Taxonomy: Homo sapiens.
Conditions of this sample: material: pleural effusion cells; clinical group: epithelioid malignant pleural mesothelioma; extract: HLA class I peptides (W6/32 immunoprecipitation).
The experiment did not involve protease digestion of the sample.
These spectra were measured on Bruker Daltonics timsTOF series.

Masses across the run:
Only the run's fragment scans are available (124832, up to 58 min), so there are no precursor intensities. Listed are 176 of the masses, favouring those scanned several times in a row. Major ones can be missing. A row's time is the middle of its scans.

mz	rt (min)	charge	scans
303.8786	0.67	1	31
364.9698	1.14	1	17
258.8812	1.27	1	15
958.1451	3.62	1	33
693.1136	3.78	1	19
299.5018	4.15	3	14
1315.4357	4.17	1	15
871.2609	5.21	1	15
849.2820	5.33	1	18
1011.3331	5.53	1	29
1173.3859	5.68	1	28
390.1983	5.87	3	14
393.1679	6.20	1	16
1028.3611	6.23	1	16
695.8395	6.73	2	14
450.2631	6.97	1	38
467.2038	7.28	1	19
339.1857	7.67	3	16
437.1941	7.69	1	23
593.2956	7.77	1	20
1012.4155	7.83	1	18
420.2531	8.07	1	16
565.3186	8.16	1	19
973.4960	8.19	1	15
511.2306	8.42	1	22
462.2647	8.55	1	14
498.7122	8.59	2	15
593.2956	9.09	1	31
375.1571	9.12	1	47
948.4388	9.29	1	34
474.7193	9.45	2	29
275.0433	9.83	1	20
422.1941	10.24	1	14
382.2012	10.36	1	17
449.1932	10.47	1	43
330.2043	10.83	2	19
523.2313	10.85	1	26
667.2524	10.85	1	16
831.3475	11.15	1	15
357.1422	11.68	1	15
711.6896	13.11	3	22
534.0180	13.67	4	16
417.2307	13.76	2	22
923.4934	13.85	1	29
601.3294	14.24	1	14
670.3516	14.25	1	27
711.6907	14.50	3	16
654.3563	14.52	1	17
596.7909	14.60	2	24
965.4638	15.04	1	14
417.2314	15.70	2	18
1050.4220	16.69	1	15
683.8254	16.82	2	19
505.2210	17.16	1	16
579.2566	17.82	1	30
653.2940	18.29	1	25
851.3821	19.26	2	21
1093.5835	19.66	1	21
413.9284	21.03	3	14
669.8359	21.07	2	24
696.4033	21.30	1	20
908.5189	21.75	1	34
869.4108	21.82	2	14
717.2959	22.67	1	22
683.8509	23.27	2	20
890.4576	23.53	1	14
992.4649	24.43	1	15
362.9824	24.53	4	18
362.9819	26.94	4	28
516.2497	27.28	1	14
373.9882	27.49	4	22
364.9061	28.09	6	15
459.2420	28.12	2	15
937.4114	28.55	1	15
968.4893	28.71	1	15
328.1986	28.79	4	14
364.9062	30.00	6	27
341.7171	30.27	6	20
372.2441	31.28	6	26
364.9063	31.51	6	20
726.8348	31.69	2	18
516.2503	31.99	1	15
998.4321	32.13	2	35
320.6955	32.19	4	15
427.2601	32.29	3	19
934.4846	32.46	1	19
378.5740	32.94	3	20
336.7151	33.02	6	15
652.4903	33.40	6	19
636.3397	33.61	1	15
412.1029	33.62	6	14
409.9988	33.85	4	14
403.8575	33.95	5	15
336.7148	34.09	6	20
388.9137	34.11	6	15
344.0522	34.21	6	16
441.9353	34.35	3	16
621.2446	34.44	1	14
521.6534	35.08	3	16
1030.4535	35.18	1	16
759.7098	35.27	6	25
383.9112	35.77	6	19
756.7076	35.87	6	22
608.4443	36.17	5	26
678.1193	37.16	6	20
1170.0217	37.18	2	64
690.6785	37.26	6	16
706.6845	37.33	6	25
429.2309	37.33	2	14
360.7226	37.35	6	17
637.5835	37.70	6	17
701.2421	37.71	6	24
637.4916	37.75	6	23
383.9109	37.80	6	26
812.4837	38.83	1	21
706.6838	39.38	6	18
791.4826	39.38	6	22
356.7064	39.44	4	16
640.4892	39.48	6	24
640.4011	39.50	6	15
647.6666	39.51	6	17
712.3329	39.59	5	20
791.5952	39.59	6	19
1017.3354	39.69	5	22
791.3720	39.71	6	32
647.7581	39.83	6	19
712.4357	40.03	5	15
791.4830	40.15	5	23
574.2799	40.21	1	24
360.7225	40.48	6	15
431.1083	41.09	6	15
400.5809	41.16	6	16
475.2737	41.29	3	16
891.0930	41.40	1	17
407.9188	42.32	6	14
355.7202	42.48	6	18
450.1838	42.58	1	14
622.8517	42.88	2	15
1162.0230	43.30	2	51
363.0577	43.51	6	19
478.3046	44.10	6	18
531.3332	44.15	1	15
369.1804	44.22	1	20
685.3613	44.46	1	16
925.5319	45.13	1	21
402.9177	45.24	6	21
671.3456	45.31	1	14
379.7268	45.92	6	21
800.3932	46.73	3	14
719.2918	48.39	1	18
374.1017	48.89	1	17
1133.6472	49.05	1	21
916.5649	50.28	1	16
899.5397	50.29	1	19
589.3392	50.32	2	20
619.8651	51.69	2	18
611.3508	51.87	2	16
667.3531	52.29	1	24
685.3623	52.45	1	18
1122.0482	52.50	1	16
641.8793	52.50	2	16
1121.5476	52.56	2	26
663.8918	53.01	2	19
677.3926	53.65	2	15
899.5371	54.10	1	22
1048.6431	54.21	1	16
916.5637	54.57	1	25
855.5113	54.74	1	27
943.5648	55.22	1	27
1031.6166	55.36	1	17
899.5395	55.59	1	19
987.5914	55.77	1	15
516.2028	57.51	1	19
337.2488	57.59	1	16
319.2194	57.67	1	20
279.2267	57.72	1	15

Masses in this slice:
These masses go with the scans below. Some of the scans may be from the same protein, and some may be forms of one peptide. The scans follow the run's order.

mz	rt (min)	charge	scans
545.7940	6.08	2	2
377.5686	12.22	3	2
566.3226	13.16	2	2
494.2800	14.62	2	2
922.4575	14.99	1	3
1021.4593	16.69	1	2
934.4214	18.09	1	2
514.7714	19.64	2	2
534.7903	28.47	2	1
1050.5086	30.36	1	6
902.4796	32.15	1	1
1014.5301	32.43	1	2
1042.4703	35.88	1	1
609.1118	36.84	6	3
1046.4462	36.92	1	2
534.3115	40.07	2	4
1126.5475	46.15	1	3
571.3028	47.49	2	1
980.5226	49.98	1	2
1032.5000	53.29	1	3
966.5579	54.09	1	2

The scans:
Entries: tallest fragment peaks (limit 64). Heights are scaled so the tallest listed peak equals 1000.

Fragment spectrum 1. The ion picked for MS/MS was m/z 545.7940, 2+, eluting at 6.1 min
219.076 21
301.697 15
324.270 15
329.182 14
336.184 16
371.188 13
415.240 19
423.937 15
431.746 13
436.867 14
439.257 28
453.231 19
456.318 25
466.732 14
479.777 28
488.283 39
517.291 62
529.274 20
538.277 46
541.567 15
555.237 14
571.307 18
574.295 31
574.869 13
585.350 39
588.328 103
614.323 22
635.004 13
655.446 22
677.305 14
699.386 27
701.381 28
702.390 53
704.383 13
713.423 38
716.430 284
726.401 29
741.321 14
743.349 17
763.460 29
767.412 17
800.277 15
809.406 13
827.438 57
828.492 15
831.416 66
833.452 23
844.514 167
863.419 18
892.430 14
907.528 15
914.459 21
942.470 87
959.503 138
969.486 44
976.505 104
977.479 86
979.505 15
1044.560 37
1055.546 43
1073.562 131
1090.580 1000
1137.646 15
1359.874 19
Best candidate: DMKKAKEQL (99%)
Peaks accounted for: 517.291 (y4), 588.328 (y5 +A), 716.430 (y6 +K), 844.514 (y7 +K), 488.283 (y8^2 +M), 574.295 (b5), 702.390 (b6 +K), 371.188 (y3-H2O), 571.307 (y5-NH3), 699.386 (y6-NH3), 942.470 (b8-NH3), 219.076 (a2), 1090.580 (prec), 329.182 (AKE internal), 456.318 (KKAK internal)

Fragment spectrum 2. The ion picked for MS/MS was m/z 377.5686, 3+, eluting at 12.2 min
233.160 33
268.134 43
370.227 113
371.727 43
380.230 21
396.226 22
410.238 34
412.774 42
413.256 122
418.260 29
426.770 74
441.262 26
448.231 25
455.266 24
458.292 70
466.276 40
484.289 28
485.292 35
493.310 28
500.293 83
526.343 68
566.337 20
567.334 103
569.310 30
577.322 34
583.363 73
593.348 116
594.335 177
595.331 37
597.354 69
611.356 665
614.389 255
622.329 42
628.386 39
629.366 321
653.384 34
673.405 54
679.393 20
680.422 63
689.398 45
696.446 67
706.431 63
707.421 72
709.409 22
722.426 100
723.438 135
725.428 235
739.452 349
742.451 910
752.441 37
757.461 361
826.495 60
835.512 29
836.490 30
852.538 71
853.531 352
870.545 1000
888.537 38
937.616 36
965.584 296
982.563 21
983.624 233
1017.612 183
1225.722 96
Best candidate: FLKQRPTKL (99%)
Peaks accounted for: 458.292 (y4), 614.389 (y5 +R), 742.451 (y6 +Q), 371.727 (y6^2), 870.545 (y7 +K), 983.624 (y8 +L), 673.405 (b5), 441.262 (y4-NH3), 725.428 (y6-NH3), 852.538 (y7-H2O), 426.770 (y7-H2O^2), 752.441 (b6-H2O), 982.563 (b8-NH3), 233.160 (a2), 413.256 (KQR internal), 526.343 (LKQR internal)

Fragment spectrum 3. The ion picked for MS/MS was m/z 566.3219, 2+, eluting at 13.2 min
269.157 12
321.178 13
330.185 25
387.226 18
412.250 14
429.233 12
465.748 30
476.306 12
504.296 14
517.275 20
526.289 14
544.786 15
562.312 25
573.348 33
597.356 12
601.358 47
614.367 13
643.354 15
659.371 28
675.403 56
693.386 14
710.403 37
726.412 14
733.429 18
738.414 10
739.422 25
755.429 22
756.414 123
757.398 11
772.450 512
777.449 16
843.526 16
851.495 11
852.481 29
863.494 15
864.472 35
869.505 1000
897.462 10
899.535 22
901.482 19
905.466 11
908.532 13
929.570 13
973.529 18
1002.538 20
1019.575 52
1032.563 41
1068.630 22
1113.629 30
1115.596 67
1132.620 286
Best candidate: VYPPIRHHL (99%)
Peaks accounted for: 269.157 (y2 +HL), 562.312 (y4 +RH), 675.403 (y5 +I), 772.450 (y6 +P), 869.505 (y7 +P), 1032.563 (y8 +Y), 726.412 (b6), 863.494 (b7 +H), 755.429 (y6-NH3), 852.481 (y7-NH3), 504.296 (PIRH internal), 601.358 (PPIRH internal), 738.414 (PPIRHH internal)

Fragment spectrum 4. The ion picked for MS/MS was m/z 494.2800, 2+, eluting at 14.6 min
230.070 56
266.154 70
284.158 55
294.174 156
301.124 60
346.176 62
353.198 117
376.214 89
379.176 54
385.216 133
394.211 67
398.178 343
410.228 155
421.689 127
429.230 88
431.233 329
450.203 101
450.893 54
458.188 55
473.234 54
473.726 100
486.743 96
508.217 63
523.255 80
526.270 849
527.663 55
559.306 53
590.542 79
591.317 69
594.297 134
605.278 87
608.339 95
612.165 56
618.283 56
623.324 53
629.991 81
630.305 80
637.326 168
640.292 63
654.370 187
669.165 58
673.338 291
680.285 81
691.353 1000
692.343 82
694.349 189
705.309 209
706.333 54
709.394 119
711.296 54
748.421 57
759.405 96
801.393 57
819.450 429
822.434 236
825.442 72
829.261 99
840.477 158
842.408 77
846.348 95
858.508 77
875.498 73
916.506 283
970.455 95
Best candidate: APKPYHKF (90%)
Peaks accounted for: 294.174 (y2 +KF), 431.233 (y3 +H), 594.297 (y4 +Y), 691.353 (y5 +P), 346.176 (y5^2), 819.450 (y6 +K), 410.228 (y6^2), 916.506 (y7 +P), 694.349 (b6), 822.434 (b7 +K), 398.178 (PYH internal), 526.270 (KPYH internal), 623.324 (PKPYH internal)

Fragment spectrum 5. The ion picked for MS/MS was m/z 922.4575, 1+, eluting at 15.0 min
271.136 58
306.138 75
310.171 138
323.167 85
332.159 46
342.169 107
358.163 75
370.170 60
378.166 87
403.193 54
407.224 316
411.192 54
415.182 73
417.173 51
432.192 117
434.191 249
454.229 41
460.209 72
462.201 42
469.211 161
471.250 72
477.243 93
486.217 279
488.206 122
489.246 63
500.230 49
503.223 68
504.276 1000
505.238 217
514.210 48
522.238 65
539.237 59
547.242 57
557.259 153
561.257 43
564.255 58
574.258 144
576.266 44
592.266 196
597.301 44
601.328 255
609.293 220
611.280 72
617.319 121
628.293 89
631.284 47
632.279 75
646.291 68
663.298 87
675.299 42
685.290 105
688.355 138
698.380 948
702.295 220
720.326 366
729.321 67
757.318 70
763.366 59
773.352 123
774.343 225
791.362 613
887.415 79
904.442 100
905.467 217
Best candidate: YAAQASQAL (99%)
Peaks accounted for: 617.319 (y6), 688.355 (y7 +A), 306.138 (b3 +YAA), 434.191 (b4 +Q), 505.238 (b5 +A), 592.266 (b6 +S), 720.326 (b7 +Q), 791.362 (b8 +A), 471.250 (y5-H2O), 417.173 (b4-NH3), 488.206 (b5-NH3), 574.258 (b6-H2O), 773.352 (b8-H2O), 774.343 (b8-NH3), 477.243 (a5), 763.366 (a8), 904.442 (prec-H2O), 271.136 (AAQ internal), 342.169 (AAQA internal), 358.163 (AQAS internal)

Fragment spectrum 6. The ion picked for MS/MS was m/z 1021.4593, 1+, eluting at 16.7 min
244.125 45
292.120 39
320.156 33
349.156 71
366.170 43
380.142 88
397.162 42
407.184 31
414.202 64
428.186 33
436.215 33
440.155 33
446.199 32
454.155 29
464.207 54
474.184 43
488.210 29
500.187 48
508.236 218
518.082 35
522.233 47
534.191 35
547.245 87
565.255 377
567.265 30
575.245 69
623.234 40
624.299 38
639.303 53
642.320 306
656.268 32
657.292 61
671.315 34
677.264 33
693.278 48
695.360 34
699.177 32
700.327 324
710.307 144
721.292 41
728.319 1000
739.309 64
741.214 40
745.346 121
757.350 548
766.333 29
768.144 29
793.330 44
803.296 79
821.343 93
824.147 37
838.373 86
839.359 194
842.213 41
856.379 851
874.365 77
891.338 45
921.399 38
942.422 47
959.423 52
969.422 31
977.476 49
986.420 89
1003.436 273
Best candidate: TYDKGYQF (99%)
Peaks accounted for: 642.320 (y5), 757.350 (y6 +D), 380.142 (b3 +TYD), 508.236 (b4 +K), 565.255 (b5 +G), 728.319 (b6 +Y), 856.379 (b7 +Q), 547.245 (b5-H2O), 710.307 (b6-H2O), 838.373 (b7-H2O), 700.327 (a6), 1003.436 (prec-H2O), 244.125 (DK internal), 407.184 (YDK internal), 464.207 (YDKG internal)

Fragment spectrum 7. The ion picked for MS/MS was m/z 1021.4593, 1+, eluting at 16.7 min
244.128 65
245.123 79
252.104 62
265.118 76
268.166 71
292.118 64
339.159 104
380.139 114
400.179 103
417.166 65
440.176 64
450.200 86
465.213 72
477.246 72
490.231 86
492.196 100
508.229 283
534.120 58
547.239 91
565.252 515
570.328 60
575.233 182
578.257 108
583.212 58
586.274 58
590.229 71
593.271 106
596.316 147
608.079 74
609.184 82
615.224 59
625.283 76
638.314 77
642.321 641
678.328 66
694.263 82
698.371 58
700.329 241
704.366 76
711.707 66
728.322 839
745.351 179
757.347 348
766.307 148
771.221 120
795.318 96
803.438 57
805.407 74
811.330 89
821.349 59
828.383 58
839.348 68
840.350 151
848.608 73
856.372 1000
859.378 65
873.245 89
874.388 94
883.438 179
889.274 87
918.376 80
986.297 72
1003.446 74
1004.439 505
The same precursor as scan 6 and at about the same time. Shared peaks include that scan's b3, b4, b5, b6, b7, y5 and y6.
Best candidate: TYDKGYQF (99%)
Peaks accounted for: 642.321 (y5), 757.347 (y6 +D), 265.118 (b2 +TY), 380.139 (b3 +D), 508.229 (b4 +K), 565.252 (b5 +G), 728.322 (b6 +Y), 856.372 (b7 +Q), 625.283 (y5-NH3), 490.231 (b4-H2O), 547.239 (b5-H2O), 839.348 (b7-NH3), 700.329 (a6), 828.383 (a7), 1003.446 (prec-H2O), 1004.439 (prec-NH3), 244.128 (DK internal), 477.246 (KGYQ internal)

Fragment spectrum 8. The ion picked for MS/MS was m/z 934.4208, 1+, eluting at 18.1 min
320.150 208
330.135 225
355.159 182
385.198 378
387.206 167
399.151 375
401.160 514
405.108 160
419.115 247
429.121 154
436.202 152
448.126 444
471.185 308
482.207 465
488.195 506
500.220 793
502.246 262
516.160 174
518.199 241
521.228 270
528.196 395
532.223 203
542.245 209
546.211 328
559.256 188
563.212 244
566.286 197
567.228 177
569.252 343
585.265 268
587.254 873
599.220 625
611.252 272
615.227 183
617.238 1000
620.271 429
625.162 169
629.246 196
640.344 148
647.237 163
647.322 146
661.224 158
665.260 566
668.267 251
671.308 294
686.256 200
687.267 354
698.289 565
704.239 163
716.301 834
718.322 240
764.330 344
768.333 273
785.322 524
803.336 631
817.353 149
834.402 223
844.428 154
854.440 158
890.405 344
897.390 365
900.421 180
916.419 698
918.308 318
Best candidate: VAVDDSESL (99%)
Peaks accounted for: 665.260 (y6), 764.330 (y7 +V), 385.198 (b4), 500.220 (b5 +D), 587.254 (b6 +S), 716.301 (b7 +E), 803.336 (b8 +S), 532.223 (y5-H2O), 647.237 (y6-H2O), 817.353 (y8-H2O), 482.207 (b5-H2O), 569.252 (b6-H2O), 698.289 (b7-H2O), 785.322 (b8-H2O), 916.419 (prec-H2O), 401.160 (AVDD internal)

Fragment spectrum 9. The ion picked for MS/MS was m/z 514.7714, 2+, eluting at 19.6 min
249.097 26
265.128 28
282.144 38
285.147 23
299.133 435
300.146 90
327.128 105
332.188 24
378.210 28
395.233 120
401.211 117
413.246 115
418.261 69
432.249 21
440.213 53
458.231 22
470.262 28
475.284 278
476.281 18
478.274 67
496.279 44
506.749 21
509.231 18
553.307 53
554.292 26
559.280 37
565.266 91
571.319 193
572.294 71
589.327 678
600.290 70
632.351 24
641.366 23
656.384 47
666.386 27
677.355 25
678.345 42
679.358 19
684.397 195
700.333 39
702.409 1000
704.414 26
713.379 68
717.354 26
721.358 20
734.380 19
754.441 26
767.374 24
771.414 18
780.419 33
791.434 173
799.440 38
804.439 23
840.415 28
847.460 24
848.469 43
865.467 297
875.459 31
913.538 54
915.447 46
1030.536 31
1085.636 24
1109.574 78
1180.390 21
Best candidate: YYINGKTGL (99%)
Peaks accounted for: 418.261 (y4), 475.284 (y5 +G), 589.327 (y6 +N), 702.409 (y7 +I), 865.467 (y8 +Y), 327.128 (b2 +YY), 440.213 (b3 +I), 840.415 (b7), 571.319 (y6-H2O), 572.294 (y6-NH3), 684.397 (y7-H2O), 847.460 (y8-H2O), 721.358 (b6-H2O), 299.133 (a2), 285.147 (ING internal), 401.211 (NGKT internal), 413.246 (INGK internal), 476.281 (y5 13C)

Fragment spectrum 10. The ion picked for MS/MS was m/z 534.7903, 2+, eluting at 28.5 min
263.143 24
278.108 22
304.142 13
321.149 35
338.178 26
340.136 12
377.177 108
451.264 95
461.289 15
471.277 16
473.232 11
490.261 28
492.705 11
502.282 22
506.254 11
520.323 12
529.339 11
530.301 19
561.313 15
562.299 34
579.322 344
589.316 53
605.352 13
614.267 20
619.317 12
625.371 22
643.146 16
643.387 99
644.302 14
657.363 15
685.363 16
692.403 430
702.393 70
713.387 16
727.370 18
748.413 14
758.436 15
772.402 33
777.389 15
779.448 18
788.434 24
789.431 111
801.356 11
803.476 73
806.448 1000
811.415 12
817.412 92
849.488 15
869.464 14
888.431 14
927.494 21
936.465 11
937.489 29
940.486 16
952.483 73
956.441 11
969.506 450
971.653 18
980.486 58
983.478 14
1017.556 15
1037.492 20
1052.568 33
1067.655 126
Best candidate: VYNIQIRY (99%)
Peaks accounted for: 338.178 (y2 +RY), 451.264 (y3 +I), 579.322 (y4 +Q), 692.403 (y5 +I), 806.448 (y6 +N), 969.506 (y7 +Y), 263.143 (b2 +VY), 377.177 (b3 +N), 490.261 (b4 +I), 321.149 (y2-NH3), 561.313 (y4-H2O), 562.299 (y4-NH3), 789.431 (y6-NH3), 952.483 (y7-NH3), 473.232 (b4-NH3), 713.387 (b6-H2O), 278.108 (YN internal)

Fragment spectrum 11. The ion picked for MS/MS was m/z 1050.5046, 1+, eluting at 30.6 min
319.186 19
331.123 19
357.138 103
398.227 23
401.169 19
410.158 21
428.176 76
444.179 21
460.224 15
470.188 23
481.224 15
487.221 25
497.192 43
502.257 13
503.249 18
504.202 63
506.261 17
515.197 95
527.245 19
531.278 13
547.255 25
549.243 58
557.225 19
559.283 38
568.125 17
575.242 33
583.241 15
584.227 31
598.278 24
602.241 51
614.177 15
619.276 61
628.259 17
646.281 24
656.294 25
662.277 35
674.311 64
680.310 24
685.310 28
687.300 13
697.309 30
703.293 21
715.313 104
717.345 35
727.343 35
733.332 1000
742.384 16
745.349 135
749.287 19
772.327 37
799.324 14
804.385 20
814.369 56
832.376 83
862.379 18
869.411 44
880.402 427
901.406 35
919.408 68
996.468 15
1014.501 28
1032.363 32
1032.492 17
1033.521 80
Best candidate: VAFPSGDASSL (99%)
Peaks accounted for: 549.243 (y6), 733.332 (y8 +PS), 880.402 (y9 +F), 502.257 (b5), 559.283 (b6 +G), 674.311 (b7 +D), 745.349 (b8 +A), 832.376 (b9 +S), 919.408 (b10 +S), 715.313 (y8-H2O), 862.379 (y9-H2O), 656.294 (b7-H2O), 727.343 (b8-H2O), 814.369 (b9-H2O), 901.406 (b10-H2O), 717.345 (a8), 804.385 (a9), 1032.492 (prec-H2O), 331.123 (SGDA internal), 357.138 (PSGD internal), 428.176 (PSGDA internal)

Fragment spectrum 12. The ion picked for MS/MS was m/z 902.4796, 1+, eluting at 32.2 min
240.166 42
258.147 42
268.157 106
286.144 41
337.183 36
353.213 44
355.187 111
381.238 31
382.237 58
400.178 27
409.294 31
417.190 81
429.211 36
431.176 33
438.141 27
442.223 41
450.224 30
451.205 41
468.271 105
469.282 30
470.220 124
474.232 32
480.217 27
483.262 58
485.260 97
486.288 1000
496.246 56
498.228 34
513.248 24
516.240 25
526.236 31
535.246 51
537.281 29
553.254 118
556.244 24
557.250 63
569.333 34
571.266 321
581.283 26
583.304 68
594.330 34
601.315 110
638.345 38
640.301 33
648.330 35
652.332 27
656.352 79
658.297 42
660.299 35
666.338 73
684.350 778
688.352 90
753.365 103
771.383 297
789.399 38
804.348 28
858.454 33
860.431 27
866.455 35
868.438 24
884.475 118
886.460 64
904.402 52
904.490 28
Best candidate: ITSDPGLSL (70%); ITSDPGLLS (30%)
Different peptides fit this precursor.
Peaks accounted for, taking the likeliest candidate: 486.288 (y5), 601.315 (y6 +D), 688.352 (y7 +S), 789.399 (y8 +T), 417.190 (b4), 571.266 (b6 +PG), 684.350 (b7 +L), 771.383 (b8 +S), 468.271 (y5-H2O), 583.304 (y6-H2O), 553.254 (b6-H2O), 666.338 (b7-H2O), 753.365 (b8-H2O), 656.352 (a7), 884.475 (prec-H2O), 258.147 (GLS internal), 469.282 (y5-H2O 13C)

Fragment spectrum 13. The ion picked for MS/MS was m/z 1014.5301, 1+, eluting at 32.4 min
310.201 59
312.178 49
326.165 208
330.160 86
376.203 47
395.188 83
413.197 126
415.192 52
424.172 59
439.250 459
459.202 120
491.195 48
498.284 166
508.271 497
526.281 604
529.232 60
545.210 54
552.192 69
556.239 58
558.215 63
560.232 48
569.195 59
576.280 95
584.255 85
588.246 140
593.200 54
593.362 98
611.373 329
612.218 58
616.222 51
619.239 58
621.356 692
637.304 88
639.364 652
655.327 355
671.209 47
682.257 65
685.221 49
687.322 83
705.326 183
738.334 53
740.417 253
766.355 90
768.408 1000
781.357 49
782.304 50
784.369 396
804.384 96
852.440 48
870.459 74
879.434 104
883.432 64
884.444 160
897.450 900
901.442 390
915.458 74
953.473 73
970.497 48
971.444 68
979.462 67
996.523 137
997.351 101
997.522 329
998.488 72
Best candidate: IPVESIEEV (99%)
Peaks accounted for: 576.280 (y5), 705.326 (y6 +E), 804.384 (y7 +V), 901.442 (y8 +P), 439.250 (b4), 526.281 (b5 +S), 639.364 (b6 +I), 768.408 (b7 +E), 897.450 (b8 +E), 687.322 (y6-H2O), 883.432 (y8-H2O), 508.271 (b5-H2O), 621.356 (b6-H2O), 879.434 (b8-H2O), 498.284 (a5), 611.373 (a6), 740.417 (a7), 996.523 (prec-H2O), 326.165 (PVE internal), 330.160 (ESI internal), 413.197 (PVES internal), 459.202 (ESIE internal), 655.327 (PVESIE internal)

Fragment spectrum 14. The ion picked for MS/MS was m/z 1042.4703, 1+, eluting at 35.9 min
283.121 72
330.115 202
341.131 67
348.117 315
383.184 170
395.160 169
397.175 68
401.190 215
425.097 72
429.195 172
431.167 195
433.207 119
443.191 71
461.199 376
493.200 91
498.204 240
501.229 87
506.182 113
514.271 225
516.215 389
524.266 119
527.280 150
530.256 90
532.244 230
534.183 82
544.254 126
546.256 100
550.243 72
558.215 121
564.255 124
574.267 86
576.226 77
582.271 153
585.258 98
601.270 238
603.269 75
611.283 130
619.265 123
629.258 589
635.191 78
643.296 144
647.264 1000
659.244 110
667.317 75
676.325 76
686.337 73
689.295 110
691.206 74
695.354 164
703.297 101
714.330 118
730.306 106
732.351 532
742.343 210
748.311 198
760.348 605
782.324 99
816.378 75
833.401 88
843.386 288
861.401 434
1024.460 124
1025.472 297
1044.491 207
Best candidate: MSEIADLTY (99%)
Peaks accounted for: 283.121 (y2 +TY), 582.271 (y5 +ADL), 695.354 (y6 +I), 348.117 (b3 +MSE), 461.199 (b4 +I), 532.244 (b5 +A), 647.264 (b6 +D), 760.348 (b7 +L), 861.401 (b8 +T), 564.255 (y5-H2O), 443.191 (b4-H2O), 629.258 (b6-H2O), 742.343 (b7-H2O), 843.386 (b8-H2O), 433.207 (a4), 619.265 (a6), 732.351 (a7), 833.401 (a8), 1024.460 (prec-H2O), 1025.472 (prec-NH3), 429.195 (EIAD internal)

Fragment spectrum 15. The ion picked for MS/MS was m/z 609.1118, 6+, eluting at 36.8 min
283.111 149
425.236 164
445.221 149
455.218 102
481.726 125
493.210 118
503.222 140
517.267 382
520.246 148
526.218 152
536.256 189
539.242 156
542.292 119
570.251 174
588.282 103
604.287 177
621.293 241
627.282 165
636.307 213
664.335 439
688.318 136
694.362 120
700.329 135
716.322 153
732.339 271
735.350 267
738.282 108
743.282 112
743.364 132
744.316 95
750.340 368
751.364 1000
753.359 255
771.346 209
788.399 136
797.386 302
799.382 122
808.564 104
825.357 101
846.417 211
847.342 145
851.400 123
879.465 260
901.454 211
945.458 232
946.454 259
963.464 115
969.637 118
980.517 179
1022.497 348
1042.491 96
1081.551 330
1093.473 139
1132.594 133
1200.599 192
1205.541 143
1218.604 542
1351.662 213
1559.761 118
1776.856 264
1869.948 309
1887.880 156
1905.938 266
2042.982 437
Best candidate: no peptide assigned

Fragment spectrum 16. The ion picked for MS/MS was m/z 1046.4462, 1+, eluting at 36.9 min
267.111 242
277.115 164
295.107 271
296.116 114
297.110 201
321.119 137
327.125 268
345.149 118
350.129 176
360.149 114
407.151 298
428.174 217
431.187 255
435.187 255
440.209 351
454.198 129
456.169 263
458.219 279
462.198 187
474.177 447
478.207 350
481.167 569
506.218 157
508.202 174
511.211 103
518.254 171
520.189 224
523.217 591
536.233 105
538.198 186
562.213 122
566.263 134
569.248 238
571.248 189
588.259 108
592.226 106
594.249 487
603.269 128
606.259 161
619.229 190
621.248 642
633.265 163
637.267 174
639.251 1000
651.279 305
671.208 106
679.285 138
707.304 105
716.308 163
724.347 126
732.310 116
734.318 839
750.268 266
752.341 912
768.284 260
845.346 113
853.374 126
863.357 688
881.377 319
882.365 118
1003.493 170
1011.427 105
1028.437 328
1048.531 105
Best candidate: YMIDAGTEF (99%)
Peaks accounted for: 639.251 (y6), 295.107 (b2 +YM), 523.217 (b4 +ID), 594.249 (b5 +A), 651.279 (b6 +G), 752.341 (b7 +T), 881.377 (b8 +E), 277.115 (y2-H2O), 435.187 (y4-H2O), 506.218 (y5-H2O), 621.248 (y6-H2O), 633.265 (b6-H2O), 734.318 (b7-H2O), 863.357 (b8-H2O), 267.111 (a2), 566.263 (a5), 853.374 (a8), 1028.437 (prec-H2O), 360.149 (MID internal), 431.187 (MIDA internal), 296.116 (b2 13C)

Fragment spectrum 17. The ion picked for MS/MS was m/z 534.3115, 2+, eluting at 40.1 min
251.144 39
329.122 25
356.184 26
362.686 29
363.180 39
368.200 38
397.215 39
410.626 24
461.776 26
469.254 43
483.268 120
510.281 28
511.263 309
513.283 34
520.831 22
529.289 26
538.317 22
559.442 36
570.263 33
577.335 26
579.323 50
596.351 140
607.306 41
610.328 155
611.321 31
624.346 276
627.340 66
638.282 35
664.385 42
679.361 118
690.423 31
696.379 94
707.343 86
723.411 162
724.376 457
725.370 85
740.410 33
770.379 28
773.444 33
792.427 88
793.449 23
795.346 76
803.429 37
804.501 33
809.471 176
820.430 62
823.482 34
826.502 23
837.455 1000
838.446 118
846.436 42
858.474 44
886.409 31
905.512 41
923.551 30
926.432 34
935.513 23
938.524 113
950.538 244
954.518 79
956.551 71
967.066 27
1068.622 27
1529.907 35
Best candidate: IPYHIVNIV (95%)
Peaks accounted for: 511.263 (b4), 624.346 (b5 +I), 723.411 (b6 +V), 837.455 (b7 +N), 950.538 (b8 +I), 469.254 (y8-NH3^2), 820.430 (b7-NH3), 483.268 (a4), 596.351 (a5), 809.471 (a7), 251.144 (HI internal), 513.283 (YHIV internal), 610.328 (PYHIV internal), 724.376 (PYHIVN internal), 611.321 (PYHIV internal 13C), 725.370 (PYHIVN internal 13C), 838.446 (b7 13C)

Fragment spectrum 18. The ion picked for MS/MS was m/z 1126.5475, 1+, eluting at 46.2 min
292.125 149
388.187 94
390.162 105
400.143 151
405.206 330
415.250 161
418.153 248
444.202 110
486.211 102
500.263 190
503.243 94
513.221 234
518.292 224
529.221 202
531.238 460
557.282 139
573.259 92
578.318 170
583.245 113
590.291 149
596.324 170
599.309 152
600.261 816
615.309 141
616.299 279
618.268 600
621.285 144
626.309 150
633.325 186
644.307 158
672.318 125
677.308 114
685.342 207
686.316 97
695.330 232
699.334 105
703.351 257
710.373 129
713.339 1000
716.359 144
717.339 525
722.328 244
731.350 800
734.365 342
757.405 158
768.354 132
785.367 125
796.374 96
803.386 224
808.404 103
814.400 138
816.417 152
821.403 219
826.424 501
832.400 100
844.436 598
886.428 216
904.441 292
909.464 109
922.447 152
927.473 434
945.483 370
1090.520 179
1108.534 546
Best candidate: QYLLDTSTW (90%)
Peaks accounted for: 722.328 (y6), 292.125 (b2 +QY), 405.206 (b3 +L), 518.292 (b4 +L), 633.325 (b5 +D), 734.365 (b6 +T), 821.403 (b7 +S), 922.447 (b8 +T), 615.309 (b5-H2O), 616.299 (b5-NH3), 716.359 (b6-H2O), 717.339 (b6-NH3), 803.386 (b7-H2O), 904.441 (b8-H2O), 1108.534 (prec-H2O)
Probable second peptide in the scan: SSDGAISLLTY, charge 1, m/z 1126.56; its peaks: 418.153 (b5), 531.238 (b6), 596.324 (y5), 618.268 (b7), 731.350 (b8), 844.436 (b9), 945.483 (b10)

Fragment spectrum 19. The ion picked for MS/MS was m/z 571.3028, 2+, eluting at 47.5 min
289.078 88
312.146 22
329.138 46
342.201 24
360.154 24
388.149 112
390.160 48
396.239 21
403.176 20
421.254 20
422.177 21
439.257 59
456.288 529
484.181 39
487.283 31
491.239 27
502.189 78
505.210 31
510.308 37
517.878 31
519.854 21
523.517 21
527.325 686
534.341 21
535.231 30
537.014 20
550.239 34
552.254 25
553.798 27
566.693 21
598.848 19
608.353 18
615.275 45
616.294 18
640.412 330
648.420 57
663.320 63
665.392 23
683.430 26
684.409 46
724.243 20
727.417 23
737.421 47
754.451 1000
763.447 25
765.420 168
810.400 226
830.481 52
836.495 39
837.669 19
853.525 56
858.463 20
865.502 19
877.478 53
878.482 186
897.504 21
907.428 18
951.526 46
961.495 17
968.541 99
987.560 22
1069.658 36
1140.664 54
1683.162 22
Best candidate: [Acetyl]-MDVNIAPLRA (99%)
Peaks accounted for: 456.288 (y4), 527.325 (y5 +A), 640.412 (y6 +I), 754.451 (y7 +N), 853.525 (y8 +V), 968.541 (y9 +D), 289.078 (b2 +[Acetyl]-MD), 388.149 (b3 +V), 502.189 (b4 +N), 615.275 (b5 +I), 439.257 (y4-NH3), 737.421 (y7-NH3), 836.495 (y8-NH3), 951.526 (y9-NH3), 484.181 (b4-H2O), 360.154 (a3), 329.138 (DVN internal)

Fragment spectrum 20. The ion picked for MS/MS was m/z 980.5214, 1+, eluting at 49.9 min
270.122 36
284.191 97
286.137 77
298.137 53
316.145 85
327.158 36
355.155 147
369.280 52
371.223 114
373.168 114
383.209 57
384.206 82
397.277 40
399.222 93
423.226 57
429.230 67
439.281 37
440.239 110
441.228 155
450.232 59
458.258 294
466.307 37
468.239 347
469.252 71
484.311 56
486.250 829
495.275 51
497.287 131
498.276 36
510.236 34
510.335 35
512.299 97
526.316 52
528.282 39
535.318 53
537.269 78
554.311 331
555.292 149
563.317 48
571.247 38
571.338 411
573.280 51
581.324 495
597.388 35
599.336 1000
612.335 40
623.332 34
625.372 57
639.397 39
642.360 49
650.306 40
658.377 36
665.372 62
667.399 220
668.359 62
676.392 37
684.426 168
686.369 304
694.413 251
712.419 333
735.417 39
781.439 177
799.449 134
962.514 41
Best candidate: LSDLGLISY (75%); LSDLGLLSY (20%)
I/L variants: identical fragment masses.
Peaks accounted for, taking the likeliest candidate: 495.275 (y4), 665.372 (y6 +LG), 316.145 (b3 +LSD), 429.230 (b4 +L), 486.250 (b5 +G), 599.336 (b6 +L), 712.419 (b7 +I), 799.449 (b8 +S), 468.239 (b5-H2O), 581.324 (b6-H2O), 694.413 (b7-H2O), 781.439 (b8-H2O), 458.258 (a5), 571.338 (a6), 684.426 (a7), 962.514 (prec-H2O), 284.191 (LGL internal), 286.137 (DLG internal), 371.223 (GLIS internal), 373.168 (SDLG internal), 397.277 (LGLI internal), 399.222 (DLGL internal)

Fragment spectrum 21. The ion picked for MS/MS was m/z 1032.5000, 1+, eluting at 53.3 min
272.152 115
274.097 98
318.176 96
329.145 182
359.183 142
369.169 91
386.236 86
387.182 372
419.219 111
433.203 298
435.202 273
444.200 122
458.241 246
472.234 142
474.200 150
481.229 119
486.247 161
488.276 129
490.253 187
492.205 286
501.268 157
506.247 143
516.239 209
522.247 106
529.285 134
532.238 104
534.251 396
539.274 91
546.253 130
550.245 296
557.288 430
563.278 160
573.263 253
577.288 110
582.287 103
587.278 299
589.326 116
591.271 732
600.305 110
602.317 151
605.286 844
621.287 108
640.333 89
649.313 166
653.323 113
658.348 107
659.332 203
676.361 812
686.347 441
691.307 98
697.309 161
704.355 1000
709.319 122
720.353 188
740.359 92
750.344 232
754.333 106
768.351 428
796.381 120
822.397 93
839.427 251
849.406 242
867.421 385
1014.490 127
Best candidate: FAVDTGLYF (99%)
Peaks accounted for: 329.145 (y2 +YF), 600.305 (y5 +TGL), 318.176 (b3 +FAV), 433.203 (b4 +D), 534.251 (b5 +T), 591.271 (b6 +G), 704.355 (b7 +L), 867.421 (b8 +Y), 582.287 (y5-H2O), 697.309 (y6-H2O), 796.381 (y7-H2O), 516.239 (b5-H2O), 573.263 (b6-H2O), 686.347 (b7-H2O), 849.406 (b8-H2O), 563.278 (a6), 676.361 (a7), 839.427 (a8), 1014.490 (prec-H2O), 274.097 (DTG internal), 387.182 (AVDT internal)

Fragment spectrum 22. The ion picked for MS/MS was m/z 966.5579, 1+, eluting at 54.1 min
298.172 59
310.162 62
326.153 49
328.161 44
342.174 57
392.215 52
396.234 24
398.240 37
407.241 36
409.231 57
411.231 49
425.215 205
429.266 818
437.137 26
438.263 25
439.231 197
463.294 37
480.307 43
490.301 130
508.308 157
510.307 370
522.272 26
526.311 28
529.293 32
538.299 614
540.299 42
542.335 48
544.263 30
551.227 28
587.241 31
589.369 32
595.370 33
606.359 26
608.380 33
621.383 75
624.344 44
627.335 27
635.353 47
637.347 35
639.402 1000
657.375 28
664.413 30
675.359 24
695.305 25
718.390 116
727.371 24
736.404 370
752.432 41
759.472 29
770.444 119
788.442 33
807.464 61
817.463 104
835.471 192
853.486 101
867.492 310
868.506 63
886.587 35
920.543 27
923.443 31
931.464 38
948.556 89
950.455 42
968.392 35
Best candidate: VPMPLPTVL (99%)
Peaks accounted for: 429.266 (y4), 542.335 (y5 +L), 639.402 (y6 +P), 770.444 (y7 +M), 867.492 (y8 +P), 328.161 (b3 +VPM), 425.215 (b4 +P), 538.299 (b5 +L), 635.353 (b6 +P), 736.404 (b7 +T), 835.471 (b8 +V), 621.383 (y6-H2O), 752.432 (y7-H2O), 718.390 (b7-H2O), 817.463 (b8-H2O), 510.307 (a5), 807.464 (a8), 948.556 (prec-H2O), 298.172 (PTV internal), 326.153 (PMP internal), 439.231 (PMPL internal), 508.308 (PLPTV internal), 868.506 (y8 13C)

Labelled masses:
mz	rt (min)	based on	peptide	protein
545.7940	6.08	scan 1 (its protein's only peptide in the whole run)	DMKKAKEQL	FUNDC2 (rests on one peptide)
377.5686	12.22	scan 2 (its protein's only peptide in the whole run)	FLKQRPTKL	OAS1 (rests on one peptide)
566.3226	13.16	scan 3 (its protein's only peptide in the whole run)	VYPPIRHHL	VPS37A (rests on one peptide)
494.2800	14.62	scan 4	APKPYHKF	TNIK (or a close relative)
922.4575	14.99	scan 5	YAAQASQAL	RPN2
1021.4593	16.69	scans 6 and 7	TYDKGYQF	PEX5
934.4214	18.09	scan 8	VAVDDSESL	USP34
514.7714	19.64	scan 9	YYINGKTGL	USP34
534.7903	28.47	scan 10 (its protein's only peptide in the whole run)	VYNIQIRY	LCP2 (rests on one peptide)
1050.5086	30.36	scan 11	VAFPSGDASSL	DMXL2
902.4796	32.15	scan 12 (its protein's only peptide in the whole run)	ITSDPGLSL (uncertain)	TET3, if the peptide is right (rests on one peptide)
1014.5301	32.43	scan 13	IPVESIEEV	OGA
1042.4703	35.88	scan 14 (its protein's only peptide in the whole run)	MSEIADLTY	EPN1 (rests on one peptide)
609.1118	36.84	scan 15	unknown	-
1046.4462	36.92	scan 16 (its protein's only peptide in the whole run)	YMIDAGTEF	SH3GLB1 (rests on one peptide)
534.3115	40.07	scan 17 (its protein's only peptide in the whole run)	IPYHIVNIV	SARS1 (rests on one peptide)
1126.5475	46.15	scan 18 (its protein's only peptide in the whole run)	QYLLDTSTW	TM4SF1 (rests on one peptide)
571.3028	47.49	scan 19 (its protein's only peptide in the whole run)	[Acetyl]-MDVNIAPLRA	ARL6IP5 (rests on one peptide)
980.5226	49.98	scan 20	LSDLGLISY (I or L uncertain)	KAT7 (or a close relative)
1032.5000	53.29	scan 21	FAVDTGLYF	FCGR3B (or a close relative)
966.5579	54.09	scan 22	VPMPLPTVL	DMXL2

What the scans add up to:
- Scans 8 and 9: 2 peptides of Ubiquitin carboxyl-terminal hydrolase 34 (USP34, Q70CQ2). These scans cover residues 1124-1132 and 1370-1378 of its 3546 residues.
- Scans 11 and 22: 2 peptides of DmX-like protein 2 (DMXL2, Q8TDJ6). These scans cover residues 482-490 and 548-558 of its 3036 residues.